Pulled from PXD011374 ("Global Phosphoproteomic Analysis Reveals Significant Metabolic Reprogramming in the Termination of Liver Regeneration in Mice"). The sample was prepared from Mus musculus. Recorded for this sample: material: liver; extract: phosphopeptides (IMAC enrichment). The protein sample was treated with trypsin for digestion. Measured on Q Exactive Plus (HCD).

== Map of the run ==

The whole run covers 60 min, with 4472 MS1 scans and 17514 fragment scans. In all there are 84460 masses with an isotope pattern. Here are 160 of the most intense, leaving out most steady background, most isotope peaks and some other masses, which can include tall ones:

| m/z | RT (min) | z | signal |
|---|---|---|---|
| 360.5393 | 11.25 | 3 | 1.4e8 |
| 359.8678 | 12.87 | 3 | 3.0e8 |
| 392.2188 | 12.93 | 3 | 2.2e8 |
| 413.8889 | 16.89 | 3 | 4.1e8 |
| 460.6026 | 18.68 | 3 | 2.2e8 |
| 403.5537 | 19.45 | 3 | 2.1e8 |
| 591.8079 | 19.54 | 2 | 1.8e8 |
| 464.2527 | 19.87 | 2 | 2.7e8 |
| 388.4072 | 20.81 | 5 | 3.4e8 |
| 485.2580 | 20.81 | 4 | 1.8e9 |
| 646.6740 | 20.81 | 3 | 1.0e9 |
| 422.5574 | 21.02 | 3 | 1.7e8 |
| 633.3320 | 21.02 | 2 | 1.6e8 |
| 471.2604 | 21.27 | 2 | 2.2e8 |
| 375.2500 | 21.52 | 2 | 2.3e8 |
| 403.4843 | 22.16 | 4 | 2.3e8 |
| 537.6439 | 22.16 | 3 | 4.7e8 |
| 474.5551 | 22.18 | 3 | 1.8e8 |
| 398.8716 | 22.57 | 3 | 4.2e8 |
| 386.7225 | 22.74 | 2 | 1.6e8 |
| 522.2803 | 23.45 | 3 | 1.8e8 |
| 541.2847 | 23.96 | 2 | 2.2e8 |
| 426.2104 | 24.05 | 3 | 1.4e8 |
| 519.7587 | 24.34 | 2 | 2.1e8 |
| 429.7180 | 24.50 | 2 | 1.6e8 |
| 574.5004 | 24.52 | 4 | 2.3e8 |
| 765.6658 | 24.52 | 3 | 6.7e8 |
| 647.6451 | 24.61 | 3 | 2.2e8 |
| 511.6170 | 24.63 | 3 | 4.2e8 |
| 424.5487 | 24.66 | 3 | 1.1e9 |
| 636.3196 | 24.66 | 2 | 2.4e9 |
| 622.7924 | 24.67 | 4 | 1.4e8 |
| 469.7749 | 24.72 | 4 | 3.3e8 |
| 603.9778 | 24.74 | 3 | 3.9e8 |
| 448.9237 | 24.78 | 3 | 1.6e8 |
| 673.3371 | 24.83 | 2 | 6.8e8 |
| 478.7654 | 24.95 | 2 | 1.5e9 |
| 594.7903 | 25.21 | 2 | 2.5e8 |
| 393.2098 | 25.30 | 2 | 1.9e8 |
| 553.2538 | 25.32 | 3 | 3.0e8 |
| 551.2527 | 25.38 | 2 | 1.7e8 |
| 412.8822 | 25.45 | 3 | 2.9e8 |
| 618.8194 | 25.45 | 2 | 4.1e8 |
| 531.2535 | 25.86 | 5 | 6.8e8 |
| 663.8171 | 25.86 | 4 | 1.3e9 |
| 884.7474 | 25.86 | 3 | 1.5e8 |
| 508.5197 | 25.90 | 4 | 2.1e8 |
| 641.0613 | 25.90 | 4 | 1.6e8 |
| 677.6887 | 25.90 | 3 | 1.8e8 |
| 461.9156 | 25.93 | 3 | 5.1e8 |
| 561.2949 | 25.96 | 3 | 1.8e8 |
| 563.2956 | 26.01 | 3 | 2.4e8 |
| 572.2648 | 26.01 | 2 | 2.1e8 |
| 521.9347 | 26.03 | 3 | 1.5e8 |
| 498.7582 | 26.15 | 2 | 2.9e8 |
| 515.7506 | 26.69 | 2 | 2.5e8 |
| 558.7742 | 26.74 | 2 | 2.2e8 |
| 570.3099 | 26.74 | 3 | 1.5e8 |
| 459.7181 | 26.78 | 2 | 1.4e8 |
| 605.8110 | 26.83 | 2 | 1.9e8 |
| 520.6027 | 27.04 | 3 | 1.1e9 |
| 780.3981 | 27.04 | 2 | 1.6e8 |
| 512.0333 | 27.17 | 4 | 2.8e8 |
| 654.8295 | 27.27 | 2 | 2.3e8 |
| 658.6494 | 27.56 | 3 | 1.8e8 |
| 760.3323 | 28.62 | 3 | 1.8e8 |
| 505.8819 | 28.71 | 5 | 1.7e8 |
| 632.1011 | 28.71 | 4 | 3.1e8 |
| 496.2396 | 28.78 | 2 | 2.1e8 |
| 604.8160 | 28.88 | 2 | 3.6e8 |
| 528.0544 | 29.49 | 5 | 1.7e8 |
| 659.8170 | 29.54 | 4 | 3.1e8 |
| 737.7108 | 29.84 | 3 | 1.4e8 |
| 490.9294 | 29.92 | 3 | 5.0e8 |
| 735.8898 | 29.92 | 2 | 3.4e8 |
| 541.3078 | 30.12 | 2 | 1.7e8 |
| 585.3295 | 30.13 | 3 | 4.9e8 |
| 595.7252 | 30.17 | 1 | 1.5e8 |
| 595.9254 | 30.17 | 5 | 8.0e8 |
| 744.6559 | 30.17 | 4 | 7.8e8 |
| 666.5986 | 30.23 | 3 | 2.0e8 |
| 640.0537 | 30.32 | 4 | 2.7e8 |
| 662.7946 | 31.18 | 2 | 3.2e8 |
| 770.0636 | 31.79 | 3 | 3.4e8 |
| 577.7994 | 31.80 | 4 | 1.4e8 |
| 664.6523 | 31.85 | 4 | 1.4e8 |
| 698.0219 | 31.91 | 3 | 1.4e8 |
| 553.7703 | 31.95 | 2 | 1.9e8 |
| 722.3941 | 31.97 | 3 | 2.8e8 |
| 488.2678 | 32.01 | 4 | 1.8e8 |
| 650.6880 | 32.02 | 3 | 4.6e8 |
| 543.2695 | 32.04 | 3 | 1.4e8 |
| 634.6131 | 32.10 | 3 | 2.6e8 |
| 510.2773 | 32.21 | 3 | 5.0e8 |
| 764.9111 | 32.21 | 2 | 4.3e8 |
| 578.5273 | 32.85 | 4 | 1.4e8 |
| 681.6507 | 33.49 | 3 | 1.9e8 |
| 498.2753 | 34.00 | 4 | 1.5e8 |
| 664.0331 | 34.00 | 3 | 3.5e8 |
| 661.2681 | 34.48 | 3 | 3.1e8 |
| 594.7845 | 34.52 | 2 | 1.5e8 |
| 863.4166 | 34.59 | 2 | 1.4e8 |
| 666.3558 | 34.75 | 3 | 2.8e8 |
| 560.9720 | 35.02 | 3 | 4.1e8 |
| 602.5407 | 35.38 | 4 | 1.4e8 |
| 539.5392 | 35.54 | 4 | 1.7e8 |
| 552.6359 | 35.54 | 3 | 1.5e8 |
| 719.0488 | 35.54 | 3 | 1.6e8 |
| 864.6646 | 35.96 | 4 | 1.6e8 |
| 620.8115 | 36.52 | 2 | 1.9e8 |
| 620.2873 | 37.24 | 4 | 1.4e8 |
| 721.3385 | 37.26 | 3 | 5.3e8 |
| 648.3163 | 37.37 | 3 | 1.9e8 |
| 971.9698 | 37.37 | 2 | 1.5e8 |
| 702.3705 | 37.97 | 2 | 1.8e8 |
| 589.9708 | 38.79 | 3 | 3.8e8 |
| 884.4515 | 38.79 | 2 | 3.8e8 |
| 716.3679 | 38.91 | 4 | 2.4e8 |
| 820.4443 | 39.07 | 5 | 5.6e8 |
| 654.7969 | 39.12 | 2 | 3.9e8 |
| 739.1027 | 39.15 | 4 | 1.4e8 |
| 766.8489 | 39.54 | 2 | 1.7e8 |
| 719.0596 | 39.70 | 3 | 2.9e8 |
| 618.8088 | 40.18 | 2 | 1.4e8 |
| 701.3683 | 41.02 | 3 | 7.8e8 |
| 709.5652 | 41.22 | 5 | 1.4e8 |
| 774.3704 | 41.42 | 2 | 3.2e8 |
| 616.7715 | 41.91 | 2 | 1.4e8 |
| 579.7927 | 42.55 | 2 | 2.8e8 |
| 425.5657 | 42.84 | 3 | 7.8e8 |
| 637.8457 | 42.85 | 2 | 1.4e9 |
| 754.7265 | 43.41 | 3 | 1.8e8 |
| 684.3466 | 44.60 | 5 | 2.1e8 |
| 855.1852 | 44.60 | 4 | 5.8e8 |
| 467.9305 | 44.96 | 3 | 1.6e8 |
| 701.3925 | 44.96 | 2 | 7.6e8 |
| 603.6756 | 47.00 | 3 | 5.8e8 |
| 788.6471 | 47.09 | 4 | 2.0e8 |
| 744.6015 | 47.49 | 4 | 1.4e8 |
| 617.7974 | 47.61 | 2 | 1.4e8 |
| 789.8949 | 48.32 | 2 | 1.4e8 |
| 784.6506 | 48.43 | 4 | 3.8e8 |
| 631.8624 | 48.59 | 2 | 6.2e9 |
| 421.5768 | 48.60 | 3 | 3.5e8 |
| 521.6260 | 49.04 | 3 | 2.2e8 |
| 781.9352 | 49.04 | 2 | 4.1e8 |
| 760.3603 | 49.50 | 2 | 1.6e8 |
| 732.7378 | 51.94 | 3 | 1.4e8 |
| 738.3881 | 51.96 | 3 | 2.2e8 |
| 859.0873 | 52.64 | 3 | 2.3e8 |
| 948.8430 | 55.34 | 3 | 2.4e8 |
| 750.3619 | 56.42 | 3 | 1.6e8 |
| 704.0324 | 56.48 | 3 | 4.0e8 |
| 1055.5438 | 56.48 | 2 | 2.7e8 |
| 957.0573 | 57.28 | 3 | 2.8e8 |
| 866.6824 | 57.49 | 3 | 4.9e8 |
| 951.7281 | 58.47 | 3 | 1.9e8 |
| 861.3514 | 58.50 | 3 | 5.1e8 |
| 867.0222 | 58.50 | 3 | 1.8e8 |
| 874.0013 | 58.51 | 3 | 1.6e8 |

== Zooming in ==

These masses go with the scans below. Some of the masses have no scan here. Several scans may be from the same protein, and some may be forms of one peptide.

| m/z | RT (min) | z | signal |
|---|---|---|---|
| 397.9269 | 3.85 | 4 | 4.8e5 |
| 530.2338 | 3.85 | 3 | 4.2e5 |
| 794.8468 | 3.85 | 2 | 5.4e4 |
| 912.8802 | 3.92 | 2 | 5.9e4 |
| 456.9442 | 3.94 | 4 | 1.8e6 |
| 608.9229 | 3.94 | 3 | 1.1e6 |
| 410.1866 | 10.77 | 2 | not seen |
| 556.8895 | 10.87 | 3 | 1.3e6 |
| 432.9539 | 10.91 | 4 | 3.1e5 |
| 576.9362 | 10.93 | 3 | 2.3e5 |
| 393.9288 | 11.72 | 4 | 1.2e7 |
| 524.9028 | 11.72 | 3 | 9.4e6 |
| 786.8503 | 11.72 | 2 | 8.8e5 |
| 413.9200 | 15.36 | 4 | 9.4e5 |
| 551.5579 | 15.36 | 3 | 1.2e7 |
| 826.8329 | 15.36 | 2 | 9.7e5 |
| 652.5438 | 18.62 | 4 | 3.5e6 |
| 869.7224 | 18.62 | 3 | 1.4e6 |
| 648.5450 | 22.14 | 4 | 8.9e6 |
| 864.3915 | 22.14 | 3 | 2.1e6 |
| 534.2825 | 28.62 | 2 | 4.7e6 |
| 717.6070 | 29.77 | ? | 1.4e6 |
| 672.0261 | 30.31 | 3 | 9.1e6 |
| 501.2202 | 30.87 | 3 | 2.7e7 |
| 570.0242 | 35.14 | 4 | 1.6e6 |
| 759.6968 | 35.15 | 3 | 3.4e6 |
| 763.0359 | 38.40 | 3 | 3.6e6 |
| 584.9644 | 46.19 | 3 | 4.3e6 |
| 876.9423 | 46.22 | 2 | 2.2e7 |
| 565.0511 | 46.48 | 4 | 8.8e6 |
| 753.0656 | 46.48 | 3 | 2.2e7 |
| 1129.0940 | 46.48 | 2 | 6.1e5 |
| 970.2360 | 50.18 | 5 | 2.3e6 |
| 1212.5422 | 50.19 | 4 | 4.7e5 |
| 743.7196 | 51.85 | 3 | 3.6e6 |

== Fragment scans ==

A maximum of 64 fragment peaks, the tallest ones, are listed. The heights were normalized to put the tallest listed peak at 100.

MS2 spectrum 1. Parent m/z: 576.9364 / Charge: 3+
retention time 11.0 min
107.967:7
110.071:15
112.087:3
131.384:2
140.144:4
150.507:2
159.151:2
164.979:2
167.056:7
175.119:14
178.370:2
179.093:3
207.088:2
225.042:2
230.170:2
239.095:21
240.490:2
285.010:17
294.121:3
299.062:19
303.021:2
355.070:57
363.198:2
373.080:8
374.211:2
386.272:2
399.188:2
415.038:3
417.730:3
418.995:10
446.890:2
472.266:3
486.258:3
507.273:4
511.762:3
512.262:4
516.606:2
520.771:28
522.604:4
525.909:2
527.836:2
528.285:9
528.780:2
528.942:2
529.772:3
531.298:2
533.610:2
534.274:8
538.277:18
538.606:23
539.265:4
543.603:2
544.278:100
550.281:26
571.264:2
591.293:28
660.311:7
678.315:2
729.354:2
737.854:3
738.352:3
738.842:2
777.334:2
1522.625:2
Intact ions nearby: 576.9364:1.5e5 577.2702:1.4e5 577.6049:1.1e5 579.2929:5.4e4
Explained peaks: 175.119: y1 +R, 363.198: y3 +ST, 591.293: y5 +PM, 386.272: b1 +[TMT6plex]-R, 374.211: b4²⁺ +HSH, 417.730: b5²⁺ +S, 486.258: b6²⁺ +H, 660.311: y6-H3PO4, 399.188: y7-H3PO4²⁺, 520.771: b7-H3PO4²⁺, 544.278: p-H3PO4³⁺, 571.264: p-NH3³⁺, 110.071: immonium H, 112.087: immonium R-NH3, 230.170: intact tag
Candidate peptides:
1. [TMT6plex]-RHSHSHS[Phospho]PMSTR (confidence 99%)

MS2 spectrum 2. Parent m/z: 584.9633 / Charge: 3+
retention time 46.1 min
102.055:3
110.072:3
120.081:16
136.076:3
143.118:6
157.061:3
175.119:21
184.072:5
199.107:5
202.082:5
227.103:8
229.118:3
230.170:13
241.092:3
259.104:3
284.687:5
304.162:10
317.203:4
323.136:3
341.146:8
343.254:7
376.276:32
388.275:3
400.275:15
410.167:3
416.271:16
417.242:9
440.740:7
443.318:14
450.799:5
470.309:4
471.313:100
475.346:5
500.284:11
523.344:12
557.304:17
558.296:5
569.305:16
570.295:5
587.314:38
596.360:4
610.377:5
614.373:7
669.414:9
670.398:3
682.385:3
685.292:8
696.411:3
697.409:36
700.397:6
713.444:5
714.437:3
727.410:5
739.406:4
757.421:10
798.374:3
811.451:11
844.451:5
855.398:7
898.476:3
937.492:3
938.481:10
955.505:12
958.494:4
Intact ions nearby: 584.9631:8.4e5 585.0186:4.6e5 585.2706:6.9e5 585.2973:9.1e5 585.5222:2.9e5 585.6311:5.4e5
Explained peaks: 175.119: y1 +R, 304.162: y2 +E, 417.242: y3 +L, 685.292: y5 +ST[Phospho], 798.374: y6 +I, 855.398: y7 +G, 343.254: b1 +[TMT6plex]-L, 400.275: b2 +G, 471.313: b3 +A, 697.409: b5 +PE, 811.451: b6 +N, 898.476: b7 +S, 955.505: b8 +G, 500.284: y4-H3PO4, 587.314: y5-H3PO4, 700.397: y6-H3PO4, 757.421: y7-H3PO4, 844.451: y8-H3PO4, 958.494: y9-H3PO4, 937.492: b8-H2O, 938.481: b8-NH3, 443.318: a3, 669.414: a5, 184.072: int(NS-H2O), 199.107: int(PE-CO), 202.082: int(NS), 227.103: int(PE), 241.092: int(NSG-H2O), 259.104: int(NSG), 323.136: int(PEN-H2O), 341.146: int(PEN), 102.055: immonium E, 230.170: intact tag
Candidate peptides:
1. [TMT6plex]-LGAPENSGIST[Phospho]LER (confidence 85%)
2. [TMT6plex]-LGAPENSGIS[Phospho]TLER (confidence 10%)
Localization is not certain.

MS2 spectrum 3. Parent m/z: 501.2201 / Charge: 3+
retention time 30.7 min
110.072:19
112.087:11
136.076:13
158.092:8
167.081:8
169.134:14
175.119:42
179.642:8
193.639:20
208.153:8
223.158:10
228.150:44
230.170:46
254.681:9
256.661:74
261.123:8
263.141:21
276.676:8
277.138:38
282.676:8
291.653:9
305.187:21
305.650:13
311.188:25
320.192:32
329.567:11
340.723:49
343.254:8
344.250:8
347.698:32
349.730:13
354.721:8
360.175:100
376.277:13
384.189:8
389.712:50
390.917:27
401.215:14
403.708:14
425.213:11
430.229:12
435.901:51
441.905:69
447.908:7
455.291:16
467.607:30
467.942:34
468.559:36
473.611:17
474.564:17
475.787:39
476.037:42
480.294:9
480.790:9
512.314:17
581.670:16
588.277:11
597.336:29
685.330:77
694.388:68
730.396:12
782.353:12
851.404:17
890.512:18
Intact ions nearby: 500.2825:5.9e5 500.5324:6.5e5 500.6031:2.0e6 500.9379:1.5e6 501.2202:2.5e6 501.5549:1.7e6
Explained peaks: 175.119: y1 +R, 425.213: y3 +YS, 588.277: y4 +Y, 685.330: y5 +P, 193.639: b1²⁺ +[TMT6plex]-R, 277.138: b2²⁺ +S[Phospho], 158.092: y1-NH3, 851.404: y7-H3PO4, 455.291: b2-H3PO4, 228.150: b2-H3PO4²⁺, 276.676: b3-H3PO4²⁺, 360.175: b4-H3PO4²⁺, 468.559: p-H3PO4³⁺, 112.087: immonium R-NH3, 136.076: immonium Y, 230.170: intact tag
Candidate peptides:
1. [TMT6plex]-RS[Phospho]PS[Phospho]PYYSR (confidence 99%)

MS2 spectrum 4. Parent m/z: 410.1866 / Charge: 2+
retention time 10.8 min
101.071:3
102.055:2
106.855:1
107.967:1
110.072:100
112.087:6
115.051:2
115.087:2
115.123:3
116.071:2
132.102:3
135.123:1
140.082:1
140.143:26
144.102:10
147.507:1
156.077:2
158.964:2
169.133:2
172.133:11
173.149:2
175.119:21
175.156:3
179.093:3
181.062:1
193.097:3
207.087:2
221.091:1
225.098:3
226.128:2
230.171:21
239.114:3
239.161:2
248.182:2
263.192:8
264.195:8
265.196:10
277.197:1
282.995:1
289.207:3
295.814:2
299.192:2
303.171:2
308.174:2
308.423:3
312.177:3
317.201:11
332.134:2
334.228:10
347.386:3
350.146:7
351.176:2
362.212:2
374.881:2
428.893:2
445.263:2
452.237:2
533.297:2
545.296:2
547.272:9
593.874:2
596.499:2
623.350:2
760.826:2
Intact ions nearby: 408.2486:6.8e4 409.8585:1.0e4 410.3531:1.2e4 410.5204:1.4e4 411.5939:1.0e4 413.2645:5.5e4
Explained peaks: nothing assigned
Candidate peptides: unknown

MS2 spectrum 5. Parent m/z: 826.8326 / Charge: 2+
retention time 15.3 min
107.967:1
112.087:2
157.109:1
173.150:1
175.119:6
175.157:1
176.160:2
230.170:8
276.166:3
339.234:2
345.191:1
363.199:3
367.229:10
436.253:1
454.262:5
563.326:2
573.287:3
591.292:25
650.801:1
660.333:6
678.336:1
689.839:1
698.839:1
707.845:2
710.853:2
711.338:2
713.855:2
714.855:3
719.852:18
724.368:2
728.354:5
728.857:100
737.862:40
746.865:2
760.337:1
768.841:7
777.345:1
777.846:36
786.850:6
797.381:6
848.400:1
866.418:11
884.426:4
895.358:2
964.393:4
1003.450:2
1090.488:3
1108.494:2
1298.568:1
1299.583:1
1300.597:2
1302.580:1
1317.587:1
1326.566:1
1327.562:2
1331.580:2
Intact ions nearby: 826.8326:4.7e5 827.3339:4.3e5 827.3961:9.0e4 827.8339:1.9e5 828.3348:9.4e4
Relative to scan 1, the neutral mass is about 76.14 Da lighter. Recurring here: scan 1's y1, y3 and y5.
Explained peaks: 175.119: y1 +R, 276.166: y2 +T, 363.199: y3 +S, 591.292: y5 +PM, 895.358: y7 +HS[Phospho], 367.229: b1 +[TMT6plex]-H, 454.262: b2 +S, 157.109: y1-H2O, 345.191: y3-H2O, 573.287: y5-H2O, 436.253: b2-H2O, 964.393: b6-H3PO4, 339.234: a1, 563.326: a3, 777.846: p-H3PO4²⁺, 112.087: immonium R-NH3, 230.170: intact tag
Candidate peptides:
1. [TMT6plex]-HSHS[Phospho]HS[Phospho]PMSTR (confidence 95%)

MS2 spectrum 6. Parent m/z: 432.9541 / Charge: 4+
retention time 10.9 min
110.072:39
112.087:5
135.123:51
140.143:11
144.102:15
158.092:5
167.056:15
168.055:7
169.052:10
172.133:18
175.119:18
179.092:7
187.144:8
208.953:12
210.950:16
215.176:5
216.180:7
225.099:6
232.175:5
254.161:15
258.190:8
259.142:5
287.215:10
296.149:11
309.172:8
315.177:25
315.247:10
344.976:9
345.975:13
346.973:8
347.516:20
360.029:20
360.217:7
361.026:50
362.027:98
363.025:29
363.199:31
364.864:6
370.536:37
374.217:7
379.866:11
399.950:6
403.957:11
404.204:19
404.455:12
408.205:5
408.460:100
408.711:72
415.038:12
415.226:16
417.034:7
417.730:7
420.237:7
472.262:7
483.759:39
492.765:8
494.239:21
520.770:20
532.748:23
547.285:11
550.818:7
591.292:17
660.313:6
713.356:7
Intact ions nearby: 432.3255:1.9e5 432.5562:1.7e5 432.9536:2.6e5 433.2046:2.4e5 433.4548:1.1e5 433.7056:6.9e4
The same neutral mass as scan 1, in a different charge state and at about the same time. The peaks in common include scan 1's b4²⁺, b5²⁺, y1, y3 and y5.
Explained peaks: 175.119: y1 +R, 363.199: y3 +ST, 494.239: y4 +M, 591.292: y5 +P, 296.149: y5²⁺, 374.217: b4²⁺, 417.730: b5²⁺ +S, 158.092: y1-NH3, 259.142: y2-NH3, 660.313: y6-H3PO4, 520.770: b7-H3PO4²⁺, 408.460: p-H3PO4⁴⁺, 110.072: immonium H, 112.087: immonium R-NH3, 408.711: p-H3PO4⁴⁺ 13C
Candidate peptides:
1. [TMT6plex]-RHSHSHS[Phospho]PMSTR (confidence 95%)

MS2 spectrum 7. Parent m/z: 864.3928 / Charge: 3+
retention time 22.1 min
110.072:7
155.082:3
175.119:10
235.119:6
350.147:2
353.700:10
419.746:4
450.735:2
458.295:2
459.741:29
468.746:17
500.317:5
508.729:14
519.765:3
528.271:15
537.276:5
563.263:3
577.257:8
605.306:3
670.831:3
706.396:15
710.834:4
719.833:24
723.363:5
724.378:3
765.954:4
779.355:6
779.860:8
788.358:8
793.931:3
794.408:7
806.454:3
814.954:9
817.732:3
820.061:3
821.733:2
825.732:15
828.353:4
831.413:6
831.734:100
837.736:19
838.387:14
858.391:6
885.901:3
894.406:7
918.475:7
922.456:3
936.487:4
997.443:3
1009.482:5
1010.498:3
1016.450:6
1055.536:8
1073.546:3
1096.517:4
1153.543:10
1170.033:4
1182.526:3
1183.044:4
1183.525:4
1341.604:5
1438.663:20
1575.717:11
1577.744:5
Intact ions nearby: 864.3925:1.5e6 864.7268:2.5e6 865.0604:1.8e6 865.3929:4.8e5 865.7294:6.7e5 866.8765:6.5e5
Explained peaks: 175.119: y1 +R, 723.363: y7, 794.408: y8 +A, 922.456: y9 +Q, 1009.482: y10 +S, 1096.517: y11 +S, 1153.543: y12 +G, 1341.604: y14 +GM, 1438.663: y15 +P, 719.833: y15²⁺, 1575.717: y16 +H, 788.358: y16²⁺, 894.406: y18²⁺ +PD, 500.317: b2 +[TMT6plex]-NR, 1016.450: b6, 508.729: b6²⁺, 577.257: b7²⁺ +H, 710.834: y15-H2O²⁺, 779.355: y16-H2O²⁺, 779.860: y16-NH3²⁺, 997.443: y20-H3PO4²⁺, 706.396: b4-H3PO4, 353.700: b4-H3PO4²⁺, 918.475: b6-H3PO4, 459.741: b6-H3PO4²⁺, 1055.536: b7-H3PO4, 528.271: b7-H3PO4²⁺, 605.306: b9-H3PO4²⁺, 670.831: b10-H3PO4²⁺, 885.901: b15-H3PO4²⁺, 831.734: p-H3PO4³⁺, 858.391: p-H2O³⁺, 155.082: int(PG), 235.119: int(HP), 350.147: int(PDH), 110.072: immonium H
Candidate peptides:
1. [TMT6plex]-NRHS[Phospho]PDHPGMGSSQASSSSSLR (confidence 99%)

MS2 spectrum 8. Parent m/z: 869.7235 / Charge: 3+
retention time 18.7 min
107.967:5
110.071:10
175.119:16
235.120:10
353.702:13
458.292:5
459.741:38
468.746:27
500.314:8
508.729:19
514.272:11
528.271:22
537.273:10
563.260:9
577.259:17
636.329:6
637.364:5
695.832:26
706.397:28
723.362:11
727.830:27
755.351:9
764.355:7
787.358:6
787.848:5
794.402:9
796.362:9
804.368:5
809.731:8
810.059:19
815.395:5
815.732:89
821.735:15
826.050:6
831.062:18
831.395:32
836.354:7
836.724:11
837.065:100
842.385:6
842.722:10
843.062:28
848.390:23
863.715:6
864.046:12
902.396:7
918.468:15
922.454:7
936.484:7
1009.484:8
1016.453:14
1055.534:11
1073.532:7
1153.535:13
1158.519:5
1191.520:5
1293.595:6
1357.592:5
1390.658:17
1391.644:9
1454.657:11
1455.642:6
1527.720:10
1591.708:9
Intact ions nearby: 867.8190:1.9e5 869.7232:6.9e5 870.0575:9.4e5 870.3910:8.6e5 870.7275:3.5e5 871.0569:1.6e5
Compared with scan 7, this peptide measures about 15.99 Da heavier. Shared peaks include scan 7's b6²⁺, b7²⁺, y1, y7, y8, y9, y10 and y12. Moved by the same mass, divided by the ion's charge: that scan's y14 to 1357.592, y15 to 1454.657, y15²⁺ to 727.830, y16 to 1591.708, y16²⁺ to 796.362.
Explained peaks: 175.119: y1 +R, 636.329: y6, 723.362: y7 +S, 794.402: y8 +A, 922.454: y9 +Q, 1009.484: y10 +S, 1153.535: y12 +GS, 1357.592: y14 +GM[Oxidation], 1454.657: y15 +P, 727.830: y15²⁺, 1591.708: y16 +H, 796.362: y16²⁺, 902.396: y18²⁺ +PD, 500.314: b2 +[TMT6plex]-NR, 637.364: b3 +H, 804.368: b4 +S[Phospho], 1016.453: b6 +PD, 508.729: b6²⁺, 577.259: b7²⁺ +H, 1293.595: y14-CH4SO, 1390.658: y15-CH4SO, 695.832: y15-CH4SO²⁺, 1527.720: y16-CH4SO, 764.355: y16-CH4SO²⁺, 787.848: y16-NH3²⁺, 706.397: b4-H3PO4, 787.358: b4-NH3, 353.702: b4-H3PO4²⁺, 918.468: b6-H3PO4, 459.741: b6-H3PO4²⁺, 1055.534: b7-H3PO4, 528.271: b7-H3PO4²⁺, 837.065: p-H3PO4³⁺, 848.390: p-CH4SO³⁺, 863.715: p-H2O³⁺, 864.046: p-NH3³⁺, 235.120: int(HP), 110.071: immonium H
Candidate peptides:
1. [TMT6plex]-NRHS[Phospho]PDHPGM[Oxidation]GSSQASSSSSLR (confidence 99%)

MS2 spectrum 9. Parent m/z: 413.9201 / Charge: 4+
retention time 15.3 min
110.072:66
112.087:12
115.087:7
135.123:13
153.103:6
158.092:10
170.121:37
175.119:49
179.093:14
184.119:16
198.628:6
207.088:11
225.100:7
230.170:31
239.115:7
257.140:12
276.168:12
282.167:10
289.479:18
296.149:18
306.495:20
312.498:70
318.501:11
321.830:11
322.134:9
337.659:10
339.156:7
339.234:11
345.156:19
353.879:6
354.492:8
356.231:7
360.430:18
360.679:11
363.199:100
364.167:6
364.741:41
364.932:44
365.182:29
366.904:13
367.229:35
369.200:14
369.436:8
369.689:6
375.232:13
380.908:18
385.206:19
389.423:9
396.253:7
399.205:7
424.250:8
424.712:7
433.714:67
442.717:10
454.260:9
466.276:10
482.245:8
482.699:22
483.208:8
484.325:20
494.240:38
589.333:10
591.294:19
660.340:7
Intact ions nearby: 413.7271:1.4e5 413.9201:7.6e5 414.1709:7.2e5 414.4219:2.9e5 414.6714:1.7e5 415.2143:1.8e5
The same neutral mass as scan 5, at another charge and at about the same time. Recurring here: that scan's b1, b2, y1, y2, y3 and y5.
Explained peaks: 175.119: y1 +R, 276.168: y2 +T, 363.199: y3 +S, 494.240: y4 +M, 591.294: y5 +P, 296.149: y5²⁺, 367.229: b1 +[TMT6plex]-H, 184.119: b1²⁺, 454.260: b2 +S, 158.092: y1-NH3, 660.340: b4-H3PO4, 399.205: b5-H3PO4²⁺, 482.699: b6-H3PO4²⁺, 339.234: a1, 389.423: p-H3PO4⁴⁺, 110.072: immonium H, 112.087: immonium R-NH3, 230.170: intact tag
Candidate peptides:
1. [TMT6plex]-HSHS[Phospho]HS[Phospho]PMSTR (confidence 90%)
2. [TMT6plex]-HS[Phospho]HSHS[Phospho]PMSTR (confidence 5%)
Localization is not certain.

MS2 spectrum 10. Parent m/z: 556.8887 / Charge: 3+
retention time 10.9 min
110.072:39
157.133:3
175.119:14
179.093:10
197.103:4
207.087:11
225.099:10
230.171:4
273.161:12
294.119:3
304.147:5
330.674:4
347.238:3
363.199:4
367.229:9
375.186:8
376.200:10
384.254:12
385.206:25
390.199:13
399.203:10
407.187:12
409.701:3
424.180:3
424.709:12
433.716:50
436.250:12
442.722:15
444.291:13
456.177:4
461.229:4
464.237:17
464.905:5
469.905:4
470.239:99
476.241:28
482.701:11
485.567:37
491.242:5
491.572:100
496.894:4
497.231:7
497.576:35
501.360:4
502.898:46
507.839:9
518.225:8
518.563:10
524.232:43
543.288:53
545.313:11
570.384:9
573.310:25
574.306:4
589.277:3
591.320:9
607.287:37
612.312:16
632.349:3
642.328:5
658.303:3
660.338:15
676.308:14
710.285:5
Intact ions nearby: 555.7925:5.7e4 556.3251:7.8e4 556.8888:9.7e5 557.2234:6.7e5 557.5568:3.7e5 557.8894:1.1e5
Against scan 9, this peptide measures about 15.99 Da heavier. The peaks in common include scan 9's b1, y1 and y3. Shifted by that mass, divided by the ion's charge: scan 9's y5 to 607.287, y5²⁺ to 304.147.
Explained peaks: 175.119: y1 +R, 363.199: y3 +ST, 607.287: y5 +PM[Oxidation], 304.147: y5²⁺, 456.177: y7²⁺ +HS[Phospho], 367.229: b1 +[TMT6plex]-H, 591.320: b3 +SH, 543.288: y5-CH4SO, 589.277: y5-H2O, 676.308: y6-H3PO4, 710.285: y6-CH4SO, 407.187: y7-H3PO4²⁺, 424.180: y7-CH4SO²⁺, 436.250: b2-H2O, 573.310: b3-H2O, 660.338: b4-H3PO4, 330.674: b4-H3PO4²⁺, 399.203: b5-H3PO4²⁺, 482.701: b6-H3PO4²⁺, 524.232: p-H3PO4³⁺, 110.072: immonium H, 230.171: intact tag
Candidate peptides:
1. [TMT6plex]-HSHS[Phospho]HS[Phospho]PM[Oxidation]STR (confidence 50%)
2. [TMT6plex]-HS[Phospho]HSHS[Phospho]PM[Oxidation]STR (confidence 50%)
Localization is not certain.

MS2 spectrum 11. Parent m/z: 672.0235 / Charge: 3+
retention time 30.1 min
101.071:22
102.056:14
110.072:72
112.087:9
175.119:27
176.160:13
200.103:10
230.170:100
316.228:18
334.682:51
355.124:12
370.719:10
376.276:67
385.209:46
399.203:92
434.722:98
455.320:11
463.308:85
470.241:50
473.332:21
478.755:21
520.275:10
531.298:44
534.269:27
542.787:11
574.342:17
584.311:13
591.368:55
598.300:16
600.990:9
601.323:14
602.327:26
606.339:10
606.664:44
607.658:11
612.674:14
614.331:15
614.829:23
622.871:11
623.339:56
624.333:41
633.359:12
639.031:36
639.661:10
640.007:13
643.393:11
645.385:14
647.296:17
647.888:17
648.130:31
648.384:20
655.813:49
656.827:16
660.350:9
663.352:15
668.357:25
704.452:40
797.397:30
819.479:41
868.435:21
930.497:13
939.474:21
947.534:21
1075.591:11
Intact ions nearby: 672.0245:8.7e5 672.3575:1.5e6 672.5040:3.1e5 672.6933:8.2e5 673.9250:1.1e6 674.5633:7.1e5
Explained peaks: 376.276: y1 +K[TMT6plex], 463.308: y2 +S, 591.368: y3 +Q, 704.452: y4 +L, 819.479: y5 +D, 947.534: y6 +Q, 1075.591: y7 +Q, 531.298: b3 +[TMT6plex]-TAE, 668.357: b4 +H, 334.682: b4²⁺, 797.397: b5 +E, 399.203: b5²⁺, 868.435: b6 +A, 434.722: b6²⁺, 939.474: b7 +A, 470.241: b7²⁺, 534.269: b8²⁺ +Q, 598.300: b9²⁺ +Q, 655.813: b10²⁺ +D, 574.342: y3-NH3, 647.296: b10-NH3²⁺, 200.103: int(AQ), 101.071: immonium Q, 102.056: immonium E, 110.072: immonium H, 230.170: intact tag
Candidate peptides:
1. [TMT6plex]-TAEHEAAQQDLQSK[TMT6plex] (confidence 99%)

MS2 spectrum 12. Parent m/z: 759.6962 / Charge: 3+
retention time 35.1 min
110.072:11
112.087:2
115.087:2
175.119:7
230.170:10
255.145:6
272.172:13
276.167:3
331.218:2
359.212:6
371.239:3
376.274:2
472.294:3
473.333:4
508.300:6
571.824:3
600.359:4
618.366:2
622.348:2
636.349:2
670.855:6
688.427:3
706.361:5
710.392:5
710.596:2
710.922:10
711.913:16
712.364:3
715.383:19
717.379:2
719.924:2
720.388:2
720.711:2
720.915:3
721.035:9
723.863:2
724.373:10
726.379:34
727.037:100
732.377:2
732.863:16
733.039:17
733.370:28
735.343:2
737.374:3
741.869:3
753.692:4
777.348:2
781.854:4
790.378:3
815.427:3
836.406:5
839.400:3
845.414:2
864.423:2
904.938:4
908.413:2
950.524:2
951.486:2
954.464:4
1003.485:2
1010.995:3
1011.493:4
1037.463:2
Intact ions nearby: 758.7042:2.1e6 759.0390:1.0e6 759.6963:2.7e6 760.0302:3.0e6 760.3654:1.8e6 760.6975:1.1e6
Explained peaks: 175.119: y1 +R, 272.172: y2 +P, 371.239: y3 +V, 508.300: y4 +H, 724.373: y6 +SE, 839.400: y7 +D, 781.854: y13²⁺, 359.212: b1 +[TMT6plex]-E, 472.294: b2 +I, 600.359: b3 +Q, 715.383: b4 +N[Deamidated], 777.348: b11²⁺, 255.145: y2-NH3, 706.361: y6-H2O, 908.413: y8-H2O, 1037.463: y9-H2O, 732.863: y13-H3PO4²⁺, 790.378: y14-H3PO4²⁺, 670.855: b10-H3PO4²⁺, 836.406: b13-H3PO4²⁺, 904.938: b14-H3PO4²⁺, 954.464: b15-H3PO4²⁺, 331.218: a1, 727.037: p-H3PO4³⁺, 753.692: p-H2O³⁺, 110.072: immonium H, 112.087: immonium R-NH3, 230.170: intact tag, 733.370: y13-H3PO4²⁺ 13C
Candidate peptides:
1. [TMT6plex]-EIQN[Deamidated]GT[Phospho]LRESDSEHVPR (confidence 90%)

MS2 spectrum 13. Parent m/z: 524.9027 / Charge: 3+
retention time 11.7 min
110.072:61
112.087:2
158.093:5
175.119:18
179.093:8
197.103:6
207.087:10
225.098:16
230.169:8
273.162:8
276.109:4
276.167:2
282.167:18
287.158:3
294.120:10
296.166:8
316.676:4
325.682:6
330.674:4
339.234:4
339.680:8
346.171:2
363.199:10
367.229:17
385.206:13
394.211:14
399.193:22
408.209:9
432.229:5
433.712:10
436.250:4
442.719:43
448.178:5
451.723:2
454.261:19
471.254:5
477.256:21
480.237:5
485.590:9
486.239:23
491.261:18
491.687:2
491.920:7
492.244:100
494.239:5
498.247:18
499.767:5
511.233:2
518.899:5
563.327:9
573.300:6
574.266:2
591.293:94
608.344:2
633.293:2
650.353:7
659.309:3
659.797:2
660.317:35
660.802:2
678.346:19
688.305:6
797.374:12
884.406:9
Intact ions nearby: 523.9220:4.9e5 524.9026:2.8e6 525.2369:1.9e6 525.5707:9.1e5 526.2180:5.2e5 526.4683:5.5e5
Against scan 5, the neutral mass is about 79.96 Da lighter. Shared peaks include scan 5's b1, b2, y1, y2, y3 and y5.
Explained peaks: 175.119: y1 +R, 276.167: y2 +T, 363.199: y3 +S, 494.239: y4 +M, 591.293: y5 +P, 448.178: y7²⁺ +HS[Phospho], 367.229: b1 +[TMT6plex]-H, 454.261: b2 +S, 296.166: b3²⁺ +H, 678.346: b4 +S, 339.680: b4²⁺, 408.209: b5²⁺ +H, 158.093: y1-NH3, 346.171: y3-NH3, 574.266: y5-NH3, 660.317: y6-H3PO4, 797.374: y7-H3PO4, 399.193: y7-H3PO4²⁺, 884.406: y8-H3PO4, 511.233: y9-H3PO4²⁺, 436.250: b2-H2O, 287.158: b3-H2O²⁺, 330.674: b4-H2O²⁺, 442.719: b6-H3PO4²⁺, 339.234: a1, 563.327: a3, 650.353: a4, 492.244: p-H3PO4³⁺, 518.899: p-H2O³⁺, 197.103: int(SH-CO), 207.087: int(SH-H2O), 225.098: int(SH), 110.072: immonium H, 112.087: immonium R-NH3, 230.169: intact tag
Candidate peptides:
1. [TMT6plex]-HSHSHS[Phospho]PMSTR (confidence 99%)

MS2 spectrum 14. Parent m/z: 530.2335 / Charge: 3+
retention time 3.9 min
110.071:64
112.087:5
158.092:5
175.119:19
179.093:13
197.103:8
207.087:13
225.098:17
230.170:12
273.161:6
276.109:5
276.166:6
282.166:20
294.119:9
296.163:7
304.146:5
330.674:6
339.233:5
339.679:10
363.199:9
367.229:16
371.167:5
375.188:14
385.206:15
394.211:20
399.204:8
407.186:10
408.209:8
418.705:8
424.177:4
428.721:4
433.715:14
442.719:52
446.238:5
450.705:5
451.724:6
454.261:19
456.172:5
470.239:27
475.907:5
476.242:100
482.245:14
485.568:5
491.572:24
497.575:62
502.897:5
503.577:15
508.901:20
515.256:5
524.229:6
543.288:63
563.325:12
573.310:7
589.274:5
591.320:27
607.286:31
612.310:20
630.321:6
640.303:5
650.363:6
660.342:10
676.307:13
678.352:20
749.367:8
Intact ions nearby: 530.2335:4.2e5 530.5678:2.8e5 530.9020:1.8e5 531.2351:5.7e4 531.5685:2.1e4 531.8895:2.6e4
Relative to scan 13, this peptide measures about 15.99 Da heavier. Shared peaks include scan 13's b2, b3²⁺, b4, b4²⁺, b5²⁺, y1, y2 and y3. Shifted by that mass, divided by the ion's charge: that scan's y5 to 607.286, y7²⁺ to 456.172.
Explained peaks: 175.119: y1 +R, 276.166: y2 +T, 363.199: y3 +S, 607.286: y5 +PM[Oxidation], 304.146: y5²⁺, 456.172: y7²⁺ +HS[Phospho], 367.229: b1 +[TMT6plex]-H, 454.261: b2 +S, 591.320: b3 +H, 296.163: b3²⁺, 678.352: b4 +S, 339.679: b4²⁺, 408.209: b5²⁺ +H, 158.092: y1-NH3, 446.238: y4-CH4SO, 543.288: y5-CH4SO, 589.274: y5-H2O, 676.307: y6-H3PO4, 407.186: y7-H3PO4²⁺, 424.177: y7-CH4SO²⁺, 450.705: y8-H3PO4²⁺, 573.310: b3-H2O, 660.342: b4-H2O, 330.674: b4-H2O²⁺, 399.204: b5-H2O²⁺, 442.719: b6-H3PO4²⁺, 339.233: a1, 563.325: a3, 497.575: p-H3PO4³⁺, 508.901: p-CH4SO³⁺, 524.229: p-H2O³⁺, 197.103: int(SH-CO), 207.087: int(SH-H2O), 225.098: int(SH), 110.071: immonium H, 112.087: immonium R-NH3, 230.170: intact tag
Candidate peptides:
1. [TMT6plex]-HSHSHS[Phospho]PM[Oxidation]STR (confidence 99%)

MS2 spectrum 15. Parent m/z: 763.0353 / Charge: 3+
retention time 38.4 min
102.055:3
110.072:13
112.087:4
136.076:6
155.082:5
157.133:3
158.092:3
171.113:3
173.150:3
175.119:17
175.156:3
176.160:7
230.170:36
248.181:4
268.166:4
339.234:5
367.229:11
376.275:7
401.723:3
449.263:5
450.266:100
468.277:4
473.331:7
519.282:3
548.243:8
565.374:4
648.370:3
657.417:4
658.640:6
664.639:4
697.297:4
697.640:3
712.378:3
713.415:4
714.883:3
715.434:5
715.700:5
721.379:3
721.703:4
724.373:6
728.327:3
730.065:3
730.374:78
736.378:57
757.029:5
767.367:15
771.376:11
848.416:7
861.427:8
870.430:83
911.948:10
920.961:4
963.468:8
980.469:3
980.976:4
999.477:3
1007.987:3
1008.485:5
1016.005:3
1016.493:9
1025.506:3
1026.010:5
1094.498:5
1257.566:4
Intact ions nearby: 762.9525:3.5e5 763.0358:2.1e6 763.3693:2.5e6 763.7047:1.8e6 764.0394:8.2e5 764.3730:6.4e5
Explained peaks: 175.119: y1 +R, 767.367: y7, 771.376: y14²⁺, 870.430: y16²⁺ +PT, 367.229: b1 +[TMT6plex]-H, 548.243: b2 +T[Phospho], 158.092: y1-NH3, 963.468: y9-NH3, 1094.498: y10-NH3, 1257.566: y11-NH3, 861.427: y16-H2O²⁺, 911.948: y17-H3PO4²⁺, 450.266: b2-H3PO4, 648.370: b4-H3PO4, 728.327: b4-H2O, 401.723: b6-H3PO4²⁺, 339.234: a1, 730.374: p-H3PO4³⁺, 757.029: p-H2O³⁺, 155.082: int(PG), 171.113: int(GI), 268.166: int(PGI), 110.072: immonium H, 112.087: immonium R-NH3, 136.076: immonium Y, 230.170: intact tag
Candidate peptides:
1. [TMT6plex]-HT[Phospho]PTPGIYMGRPTYGSSR (confidence 80%)
2. [TMT6plex]-HTPT[Phospho]PGIYMGRPTYGSSR (confidence 10%)
Localization is not certain.

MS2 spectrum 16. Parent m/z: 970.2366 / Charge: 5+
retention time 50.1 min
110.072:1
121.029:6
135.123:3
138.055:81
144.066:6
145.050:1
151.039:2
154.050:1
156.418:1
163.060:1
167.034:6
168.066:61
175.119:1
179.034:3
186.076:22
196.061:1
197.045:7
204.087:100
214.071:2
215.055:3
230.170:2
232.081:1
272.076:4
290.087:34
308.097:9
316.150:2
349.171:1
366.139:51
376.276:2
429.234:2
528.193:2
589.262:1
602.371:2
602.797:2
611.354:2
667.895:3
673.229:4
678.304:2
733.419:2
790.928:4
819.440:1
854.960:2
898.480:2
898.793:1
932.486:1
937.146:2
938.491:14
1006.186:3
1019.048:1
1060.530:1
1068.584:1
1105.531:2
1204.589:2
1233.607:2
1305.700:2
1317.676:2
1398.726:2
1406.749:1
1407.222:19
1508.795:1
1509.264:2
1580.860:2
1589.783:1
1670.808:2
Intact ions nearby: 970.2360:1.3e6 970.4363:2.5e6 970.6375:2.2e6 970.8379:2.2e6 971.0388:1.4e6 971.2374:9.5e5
Explained peaks: 175.119: y1 +R, 611.354: b8²⁺, 667.895: b9²⁺ +L, 733.419: b10²⁺ +M, 1580.860: b11 +D, 790.928: b11²⁺, 819.440: b12²⁺ +G, 854.960: b13²⁺ +A, 898.480: b14²⁺ +S, 1019.048: b16²⁺ +QL, 1068.584: b17²⁺ +V, 138.055: HexNAc fragment oxonium, 144.066: HexNAc fragment oxonium, 168.066: HexNAc-2H2O oxonium, 186.076: HexNAc-H2O oxonium, 204.087: HexNAc oxonium, 290.087: NeuGc-H2O oxonium, 308.097: NeuGc oxonium, 366.139: HexHexNAc oxonium, 528.193: Hex2HexNAc oxonium, 938.491: Y1³⁺, 1006.186: Y2³⁺, 1305.700: Y0²⁺, 1407.222: Y1²⁺, 1589.783: Y3²⁺, 1670.808: Y4²⁺, 230.170: intact tag
Candidate peptides:
1. [TMT6plex]-YK[TMT6plex]GTAGNALMDGASQLVGEN[Glycan:HexNAc4Hex5NeuGc2]R (confidence 90%)

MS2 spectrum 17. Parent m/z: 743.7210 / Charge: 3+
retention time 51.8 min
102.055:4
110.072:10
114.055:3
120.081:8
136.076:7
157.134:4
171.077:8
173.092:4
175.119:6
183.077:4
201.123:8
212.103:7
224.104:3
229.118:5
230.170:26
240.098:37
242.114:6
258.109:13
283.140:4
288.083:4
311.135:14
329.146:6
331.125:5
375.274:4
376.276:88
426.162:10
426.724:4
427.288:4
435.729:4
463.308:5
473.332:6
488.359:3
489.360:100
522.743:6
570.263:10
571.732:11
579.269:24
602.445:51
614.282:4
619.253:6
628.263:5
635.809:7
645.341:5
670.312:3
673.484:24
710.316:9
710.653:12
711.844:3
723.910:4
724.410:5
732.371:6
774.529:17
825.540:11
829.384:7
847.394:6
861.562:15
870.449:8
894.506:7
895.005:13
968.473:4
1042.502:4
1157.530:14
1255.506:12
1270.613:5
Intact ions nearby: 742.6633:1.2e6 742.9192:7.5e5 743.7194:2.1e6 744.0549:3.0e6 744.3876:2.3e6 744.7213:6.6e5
Explained peaks: 376.276: y1 +K[TMT6plex], 489.360: y2 +L, 602.445: y3 +I, 673.484: y4 +A, 774.529: y5 +T, 861.562: y6 +S, 114.055: b1 +[Acetyl]-A, 1255.506: b10, 183.077: b2-H3PO4, 240.098: b3-H3PO4, 311.135: b4-H3PO4, 426.162: b5-H3PO4, 870.449: b7-H3PO4, 435.729: b7-H3PO4²⁺, 1042.502: b9-H3PO4, 1157.530: b10-H3PO4, 579.269: b10-H3PO4²⁺, 619.253: b10-H2O²⁺, 1270.613: b11-H3PO4, 635.809: b11-H3PO4²⁺, 173.092: int(TA), 201.123: int(LS), 229.118: int(DL), 288.083: int(GDD), 331.125: int(GADS), 645.341: int(K[TMT6plex]GDD), 230.170: intact tag
Candidate peptides:
1. [Acetyl]-AS[Phospho]GADSK[TMT6plex]GDDLSTAILK[TMT6plex] (confidence 65%)
2. [Acetyl]-ASGADS[Phospho]K[TMT6plex]GDDLSTAILK[TMT6plex] (confidence 30%)
Localization is not certain.

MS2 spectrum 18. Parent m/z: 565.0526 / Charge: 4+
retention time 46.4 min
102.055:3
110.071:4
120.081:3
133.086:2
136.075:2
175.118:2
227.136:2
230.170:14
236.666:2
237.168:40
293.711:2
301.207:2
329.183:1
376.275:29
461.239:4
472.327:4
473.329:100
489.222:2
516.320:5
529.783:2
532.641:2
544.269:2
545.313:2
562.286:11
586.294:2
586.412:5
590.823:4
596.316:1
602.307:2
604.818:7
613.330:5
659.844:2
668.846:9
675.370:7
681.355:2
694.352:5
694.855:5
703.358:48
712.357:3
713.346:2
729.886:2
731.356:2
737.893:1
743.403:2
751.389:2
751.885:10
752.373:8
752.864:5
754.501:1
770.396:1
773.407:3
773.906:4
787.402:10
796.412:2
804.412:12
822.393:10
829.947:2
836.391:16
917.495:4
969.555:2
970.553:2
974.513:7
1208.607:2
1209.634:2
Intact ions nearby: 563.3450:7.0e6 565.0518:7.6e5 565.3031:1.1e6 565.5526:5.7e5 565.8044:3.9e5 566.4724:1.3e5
Explained peaks: 376.275: y1 +K[TMT6plex], 473.329: y2 +P, 237.168: y2²⁺, 586.412: y3 +L, 293.711: y3²⁺, 754.501: y5 +PA, 301.207: b1 +[TMT6plex]-A, 461.239: b2 +C[Carbamidomethyl], 562.286: b3 +T, 675.370: b4 +L, 804.412: b5 +E, 917.495: b6 +L, 974.513: b7 +G, 604.818: b9²⁺ +PH, 668.846: b10²⁺ +Q, 836.391: b13²⁺ +S[Phospho]PA, 544.269: b3-H2O, 659.844: b10-H2O²⁺, 703.358: b11-H3PO4²⁺, 751.885: b12-H3PO4²⁺, 787.402: b13-H3PO4²⁺, 102.055: immonium E, 110.071: immonium H, 230.170: intact tag
Candidate peptides:
1. [TMT6plex]-AC[Carbamidomethyl]TLELGPHQS[Phospho]PALPK[TMT6plex] (confidence 99%)

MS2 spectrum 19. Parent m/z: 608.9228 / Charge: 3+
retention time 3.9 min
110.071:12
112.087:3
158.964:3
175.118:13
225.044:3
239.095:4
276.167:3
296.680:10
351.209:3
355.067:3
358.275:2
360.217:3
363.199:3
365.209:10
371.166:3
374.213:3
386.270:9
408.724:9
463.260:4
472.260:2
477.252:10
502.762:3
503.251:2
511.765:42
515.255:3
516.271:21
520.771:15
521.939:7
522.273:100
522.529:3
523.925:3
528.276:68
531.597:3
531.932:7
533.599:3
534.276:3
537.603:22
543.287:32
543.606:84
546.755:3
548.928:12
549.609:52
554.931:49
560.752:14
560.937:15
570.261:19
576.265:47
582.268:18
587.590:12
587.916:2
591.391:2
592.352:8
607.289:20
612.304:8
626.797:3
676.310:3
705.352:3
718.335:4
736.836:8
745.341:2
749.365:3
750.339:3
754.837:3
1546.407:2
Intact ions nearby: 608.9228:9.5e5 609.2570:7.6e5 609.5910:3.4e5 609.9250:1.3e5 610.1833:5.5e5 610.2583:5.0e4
Relative to scan 1, the neutral mass is about 95.96 Da heavier. Shared peaks include that scan's b1, y1 and y3.
Explained peaks: 175.118: y1 +R, 276.167: y2 +T, 363.199: y3 +S, 607.289: y5 +PM[Oxidation], 386.270: b1 +[TMT6plex]-R, 543.287: y5-CH4SO, 676.310: y6-H3PO4, 592.352: b3-H3PO4, 296.680: b3-H3PO4²⁺, 365.209: b4-H3PO4²⁺, 408.724: b5-H3PO4²⁺, 477.252: b6-H3PO4²⁺, 560.752: b7-H3PO4²⁺, 358.275: a1, 576.265: p-H3PO4³⁺, 587.590: p-CH4SO³⁺, 110.071: immonium H, 112.087: immonium R-NH3
Candidate peptides:
1. [TMT6plex]-RHS[Phospho]HSHS[Phospho]PM[Oxidation]STR (confidence 98%)

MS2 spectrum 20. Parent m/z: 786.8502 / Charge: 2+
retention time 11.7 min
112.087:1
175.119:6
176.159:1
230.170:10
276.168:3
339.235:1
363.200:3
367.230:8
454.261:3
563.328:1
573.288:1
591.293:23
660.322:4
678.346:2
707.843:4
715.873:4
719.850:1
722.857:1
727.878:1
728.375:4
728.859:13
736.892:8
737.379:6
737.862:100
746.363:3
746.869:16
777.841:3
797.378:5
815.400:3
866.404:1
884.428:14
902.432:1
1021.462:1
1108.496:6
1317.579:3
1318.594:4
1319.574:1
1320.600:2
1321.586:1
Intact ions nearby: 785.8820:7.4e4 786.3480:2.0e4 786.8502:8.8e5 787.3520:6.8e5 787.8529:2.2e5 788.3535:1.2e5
The same neutral mass as scan 13, in a different charge state and at about the same time. The peaks in common include that scan's b1, b2, b4, y1, y2, y3 and y5.
Explained peaks: 175.119: y1 +R, 276.168: y2 +T, 363.200: y3 +S, 591.293: y5 +PM, 367.230: b1 +[TMT6plex]-H, 454.261: b2 +S, 678.346: b4 +HS, 573.288: y5-H2O, 660.322: y6-H3PO4, 797.378: y7-H3PO4, 1021.462: y9-H3PO4, 1108.496: y10-H3PO4, 884.428: b6-H3PO4, 339.235: a1, 563.328: a3, 737.862: p-H3PO4²⁺, 777.841: p-H2O²⁺, 112.087: immonium R-NH3, 230.170: intact tag
Candidate peptides:
1. [TMT6plex]-HSHSHS[Phospho]PMSTR (confidence 99%)

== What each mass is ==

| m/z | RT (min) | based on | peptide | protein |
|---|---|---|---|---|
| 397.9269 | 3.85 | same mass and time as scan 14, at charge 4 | [TMT6plex]-HSHSHS[Phospho]PM[Oxidation]STR | Tra2b |
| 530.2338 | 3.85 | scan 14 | [TMT6plex]-HSHSHS[Phospho]PM[Oxidation]STR | Tra2b |
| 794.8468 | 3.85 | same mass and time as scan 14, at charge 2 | [TMT6plex]-HSHSHS[Phospho]PM[Oxidation]STR | Tra2b |
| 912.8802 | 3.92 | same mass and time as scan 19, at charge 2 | [TMT6plex]-RHS[Phospho]HSHS[Phospho]PM[Oxidation]STR | Tra2b |
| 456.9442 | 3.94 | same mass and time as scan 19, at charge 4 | [TMT6plex]-RHS[Phospho]HSHS[Phospho]PM[Oxidation]STR | Tra2b |
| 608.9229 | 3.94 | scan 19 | [TMT6plex]-RHS[Phospho]HSHS[Phospho]PM[Oxidation]STR | Tra2b |
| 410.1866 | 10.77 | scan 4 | unknown | - |
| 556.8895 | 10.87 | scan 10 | [TMT6plex]-HSHS[Phospho]HS[Phospho]PM[Oxidation]STR (site uncertain) | Tra2b |
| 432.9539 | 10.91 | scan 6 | [TMT6plex]-RHSHSHS[Phospho]PMSTR | Tra2b |
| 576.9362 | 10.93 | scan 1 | [TMT6plex]-RHSHSHS[Phospho]PMSTR | Tra2b |
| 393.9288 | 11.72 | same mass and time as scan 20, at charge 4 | [TMT6plex]-HSHSHS[Phospho]PMSTR | Tra2b |
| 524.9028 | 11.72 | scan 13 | [TMT6plex]-HSHSHS[Phospho]PMSTR | Tra2b |
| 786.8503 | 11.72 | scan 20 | [TMT6plex]-HSHSHS[Phospho]PMSTR | Tra2b |
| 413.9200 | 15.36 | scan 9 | [TMT6plex]-HSHS[Phospho]HS[Phospho]PMSTR (site uncertain) | Tra2b |
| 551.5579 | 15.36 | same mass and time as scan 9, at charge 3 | [TMT6plex]-HSHS[Phospho]HS[Phospho]PMSTR (site uncertain) | Tra2b |
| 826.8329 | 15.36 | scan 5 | [TMT6plex]-HSHS[Phospho]HS[Phospho]PMSTR | Tra2b |
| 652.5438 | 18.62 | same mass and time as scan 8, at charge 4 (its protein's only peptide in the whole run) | [TMT6plex]-NRHS[Phospho]PDHPGM[Oxidation]GSSQASSSSSLR | Med19 (rests on one peptide) |
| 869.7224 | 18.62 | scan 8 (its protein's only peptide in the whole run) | [TMT6plex]-NRHS[Phospho]PDHPGM[Oxidation]GSSQASSSSSLR | Med19 (rests on one peptide) |
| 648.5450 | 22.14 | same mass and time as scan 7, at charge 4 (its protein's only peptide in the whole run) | [TMT6plex]-NRHS[Phospho]PDHPGMGSSQASSSSSLR | Med19 (rests on one peptide) |
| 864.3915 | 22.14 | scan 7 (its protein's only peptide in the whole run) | [TMT6plex]-NRHS[Phospho]PDHPGMGSSQASSSSSLR | Med19 (rests on one peptide) |
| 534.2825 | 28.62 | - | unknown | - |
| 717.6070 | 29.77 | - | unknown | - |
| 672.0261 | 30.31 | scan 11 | [TMT6plex]-TAEHEAAQQDLQSK[TMT6plex] | Ktn1 |
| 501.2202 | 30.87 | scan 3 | [TMT6plex]-RS[Phospho]PS[Phospho]PYYSR | Tra2b (or a close relative) |
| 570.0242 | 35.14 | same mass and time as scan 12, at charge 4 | [TMT6plex]-EIQN[Deamidated]GT[Phospho]LRESDSEHVPR | Ktn1 |
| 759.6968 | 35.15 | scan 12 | [TMT6plex]-EIQN[Deamidated]GT[Phospho]LRESDSEHVPR | Ktn1 |
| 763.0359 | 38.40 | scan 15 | [TMT6plex]-HT[Phospho]PTPGIYMGRPTYGSSR (site uncertain) | Tra2b |
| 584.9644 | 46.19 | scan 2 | [TMT6plex]-LGAPENSGIST[Phospho]LER (site uncertain) | Farp1 |
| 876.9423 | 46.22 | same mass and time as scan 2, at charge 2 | [TMT6plex]-LGAPENSGIST[Phospho]LER (site uncertain) | Farp1 |
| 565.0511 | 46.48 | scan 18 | [TMT6plex]-AC[Carbamidomethyl]TLELGPHQS[Phospho]PALPK[TMT6plex] | Farp1 |
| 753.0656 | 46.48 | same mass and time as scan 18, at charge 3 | [TMT6plex]-AC[Carbamidomethyl]TLELGPHQS[Phospho]PALPK[TMT6plex] | Farp1 |
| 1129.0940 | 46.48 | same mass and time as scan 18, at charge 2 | [TMT6plex]-AC[Carbamidomethyl]TLELGPHQS[Phospho]PALPK[TMT6plex] | Farp1 |
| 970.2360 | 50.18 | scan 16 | [TMT6plex]-YK[TMT6plex]GTAGNALMDGASQLVGEN[Glycan:HexNAc4Hex5NeuGc2]R | Fgb |
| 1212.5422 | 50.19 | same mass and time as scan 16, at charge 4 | [TMT6plex]-YK[TMT6plex]GTAGNALMDGASQLVGEN[Glycan:HexNAc4Hex5NeuGc2]R | Fgb |
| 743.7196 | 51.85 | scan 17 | [Acetyl]-AS[Phospho]GADSK[TMT6plex]GDDLSTAILK[TMT6plex] (site uncertain) | Vcp |

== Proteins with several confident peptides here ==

- Scans 1, 3, 5, 6, 9, 10, 13, 14, 15, 19 and 20: 4 peptides of Transformer-2 protein homolog beta (Tra2b, P62996). These scans cover residues 93-104, 200-217 and 263-271 of its 288 residues. 1 of the peptides could also come from a close relative.
- Scans 2 and 18: 2 peptides of FERM, ARHGEF and pleckstrin domain-containing protein 1 (Farp1, F8VPU2). These scans cover residues 14-27 and 417-432 of its 1048 residues.
- Scans 11 and 12: 2 peptides of Kinectin (Ktn1, Q61595). These scans cover residues 66-82 and 511-524 of its 1327 residues.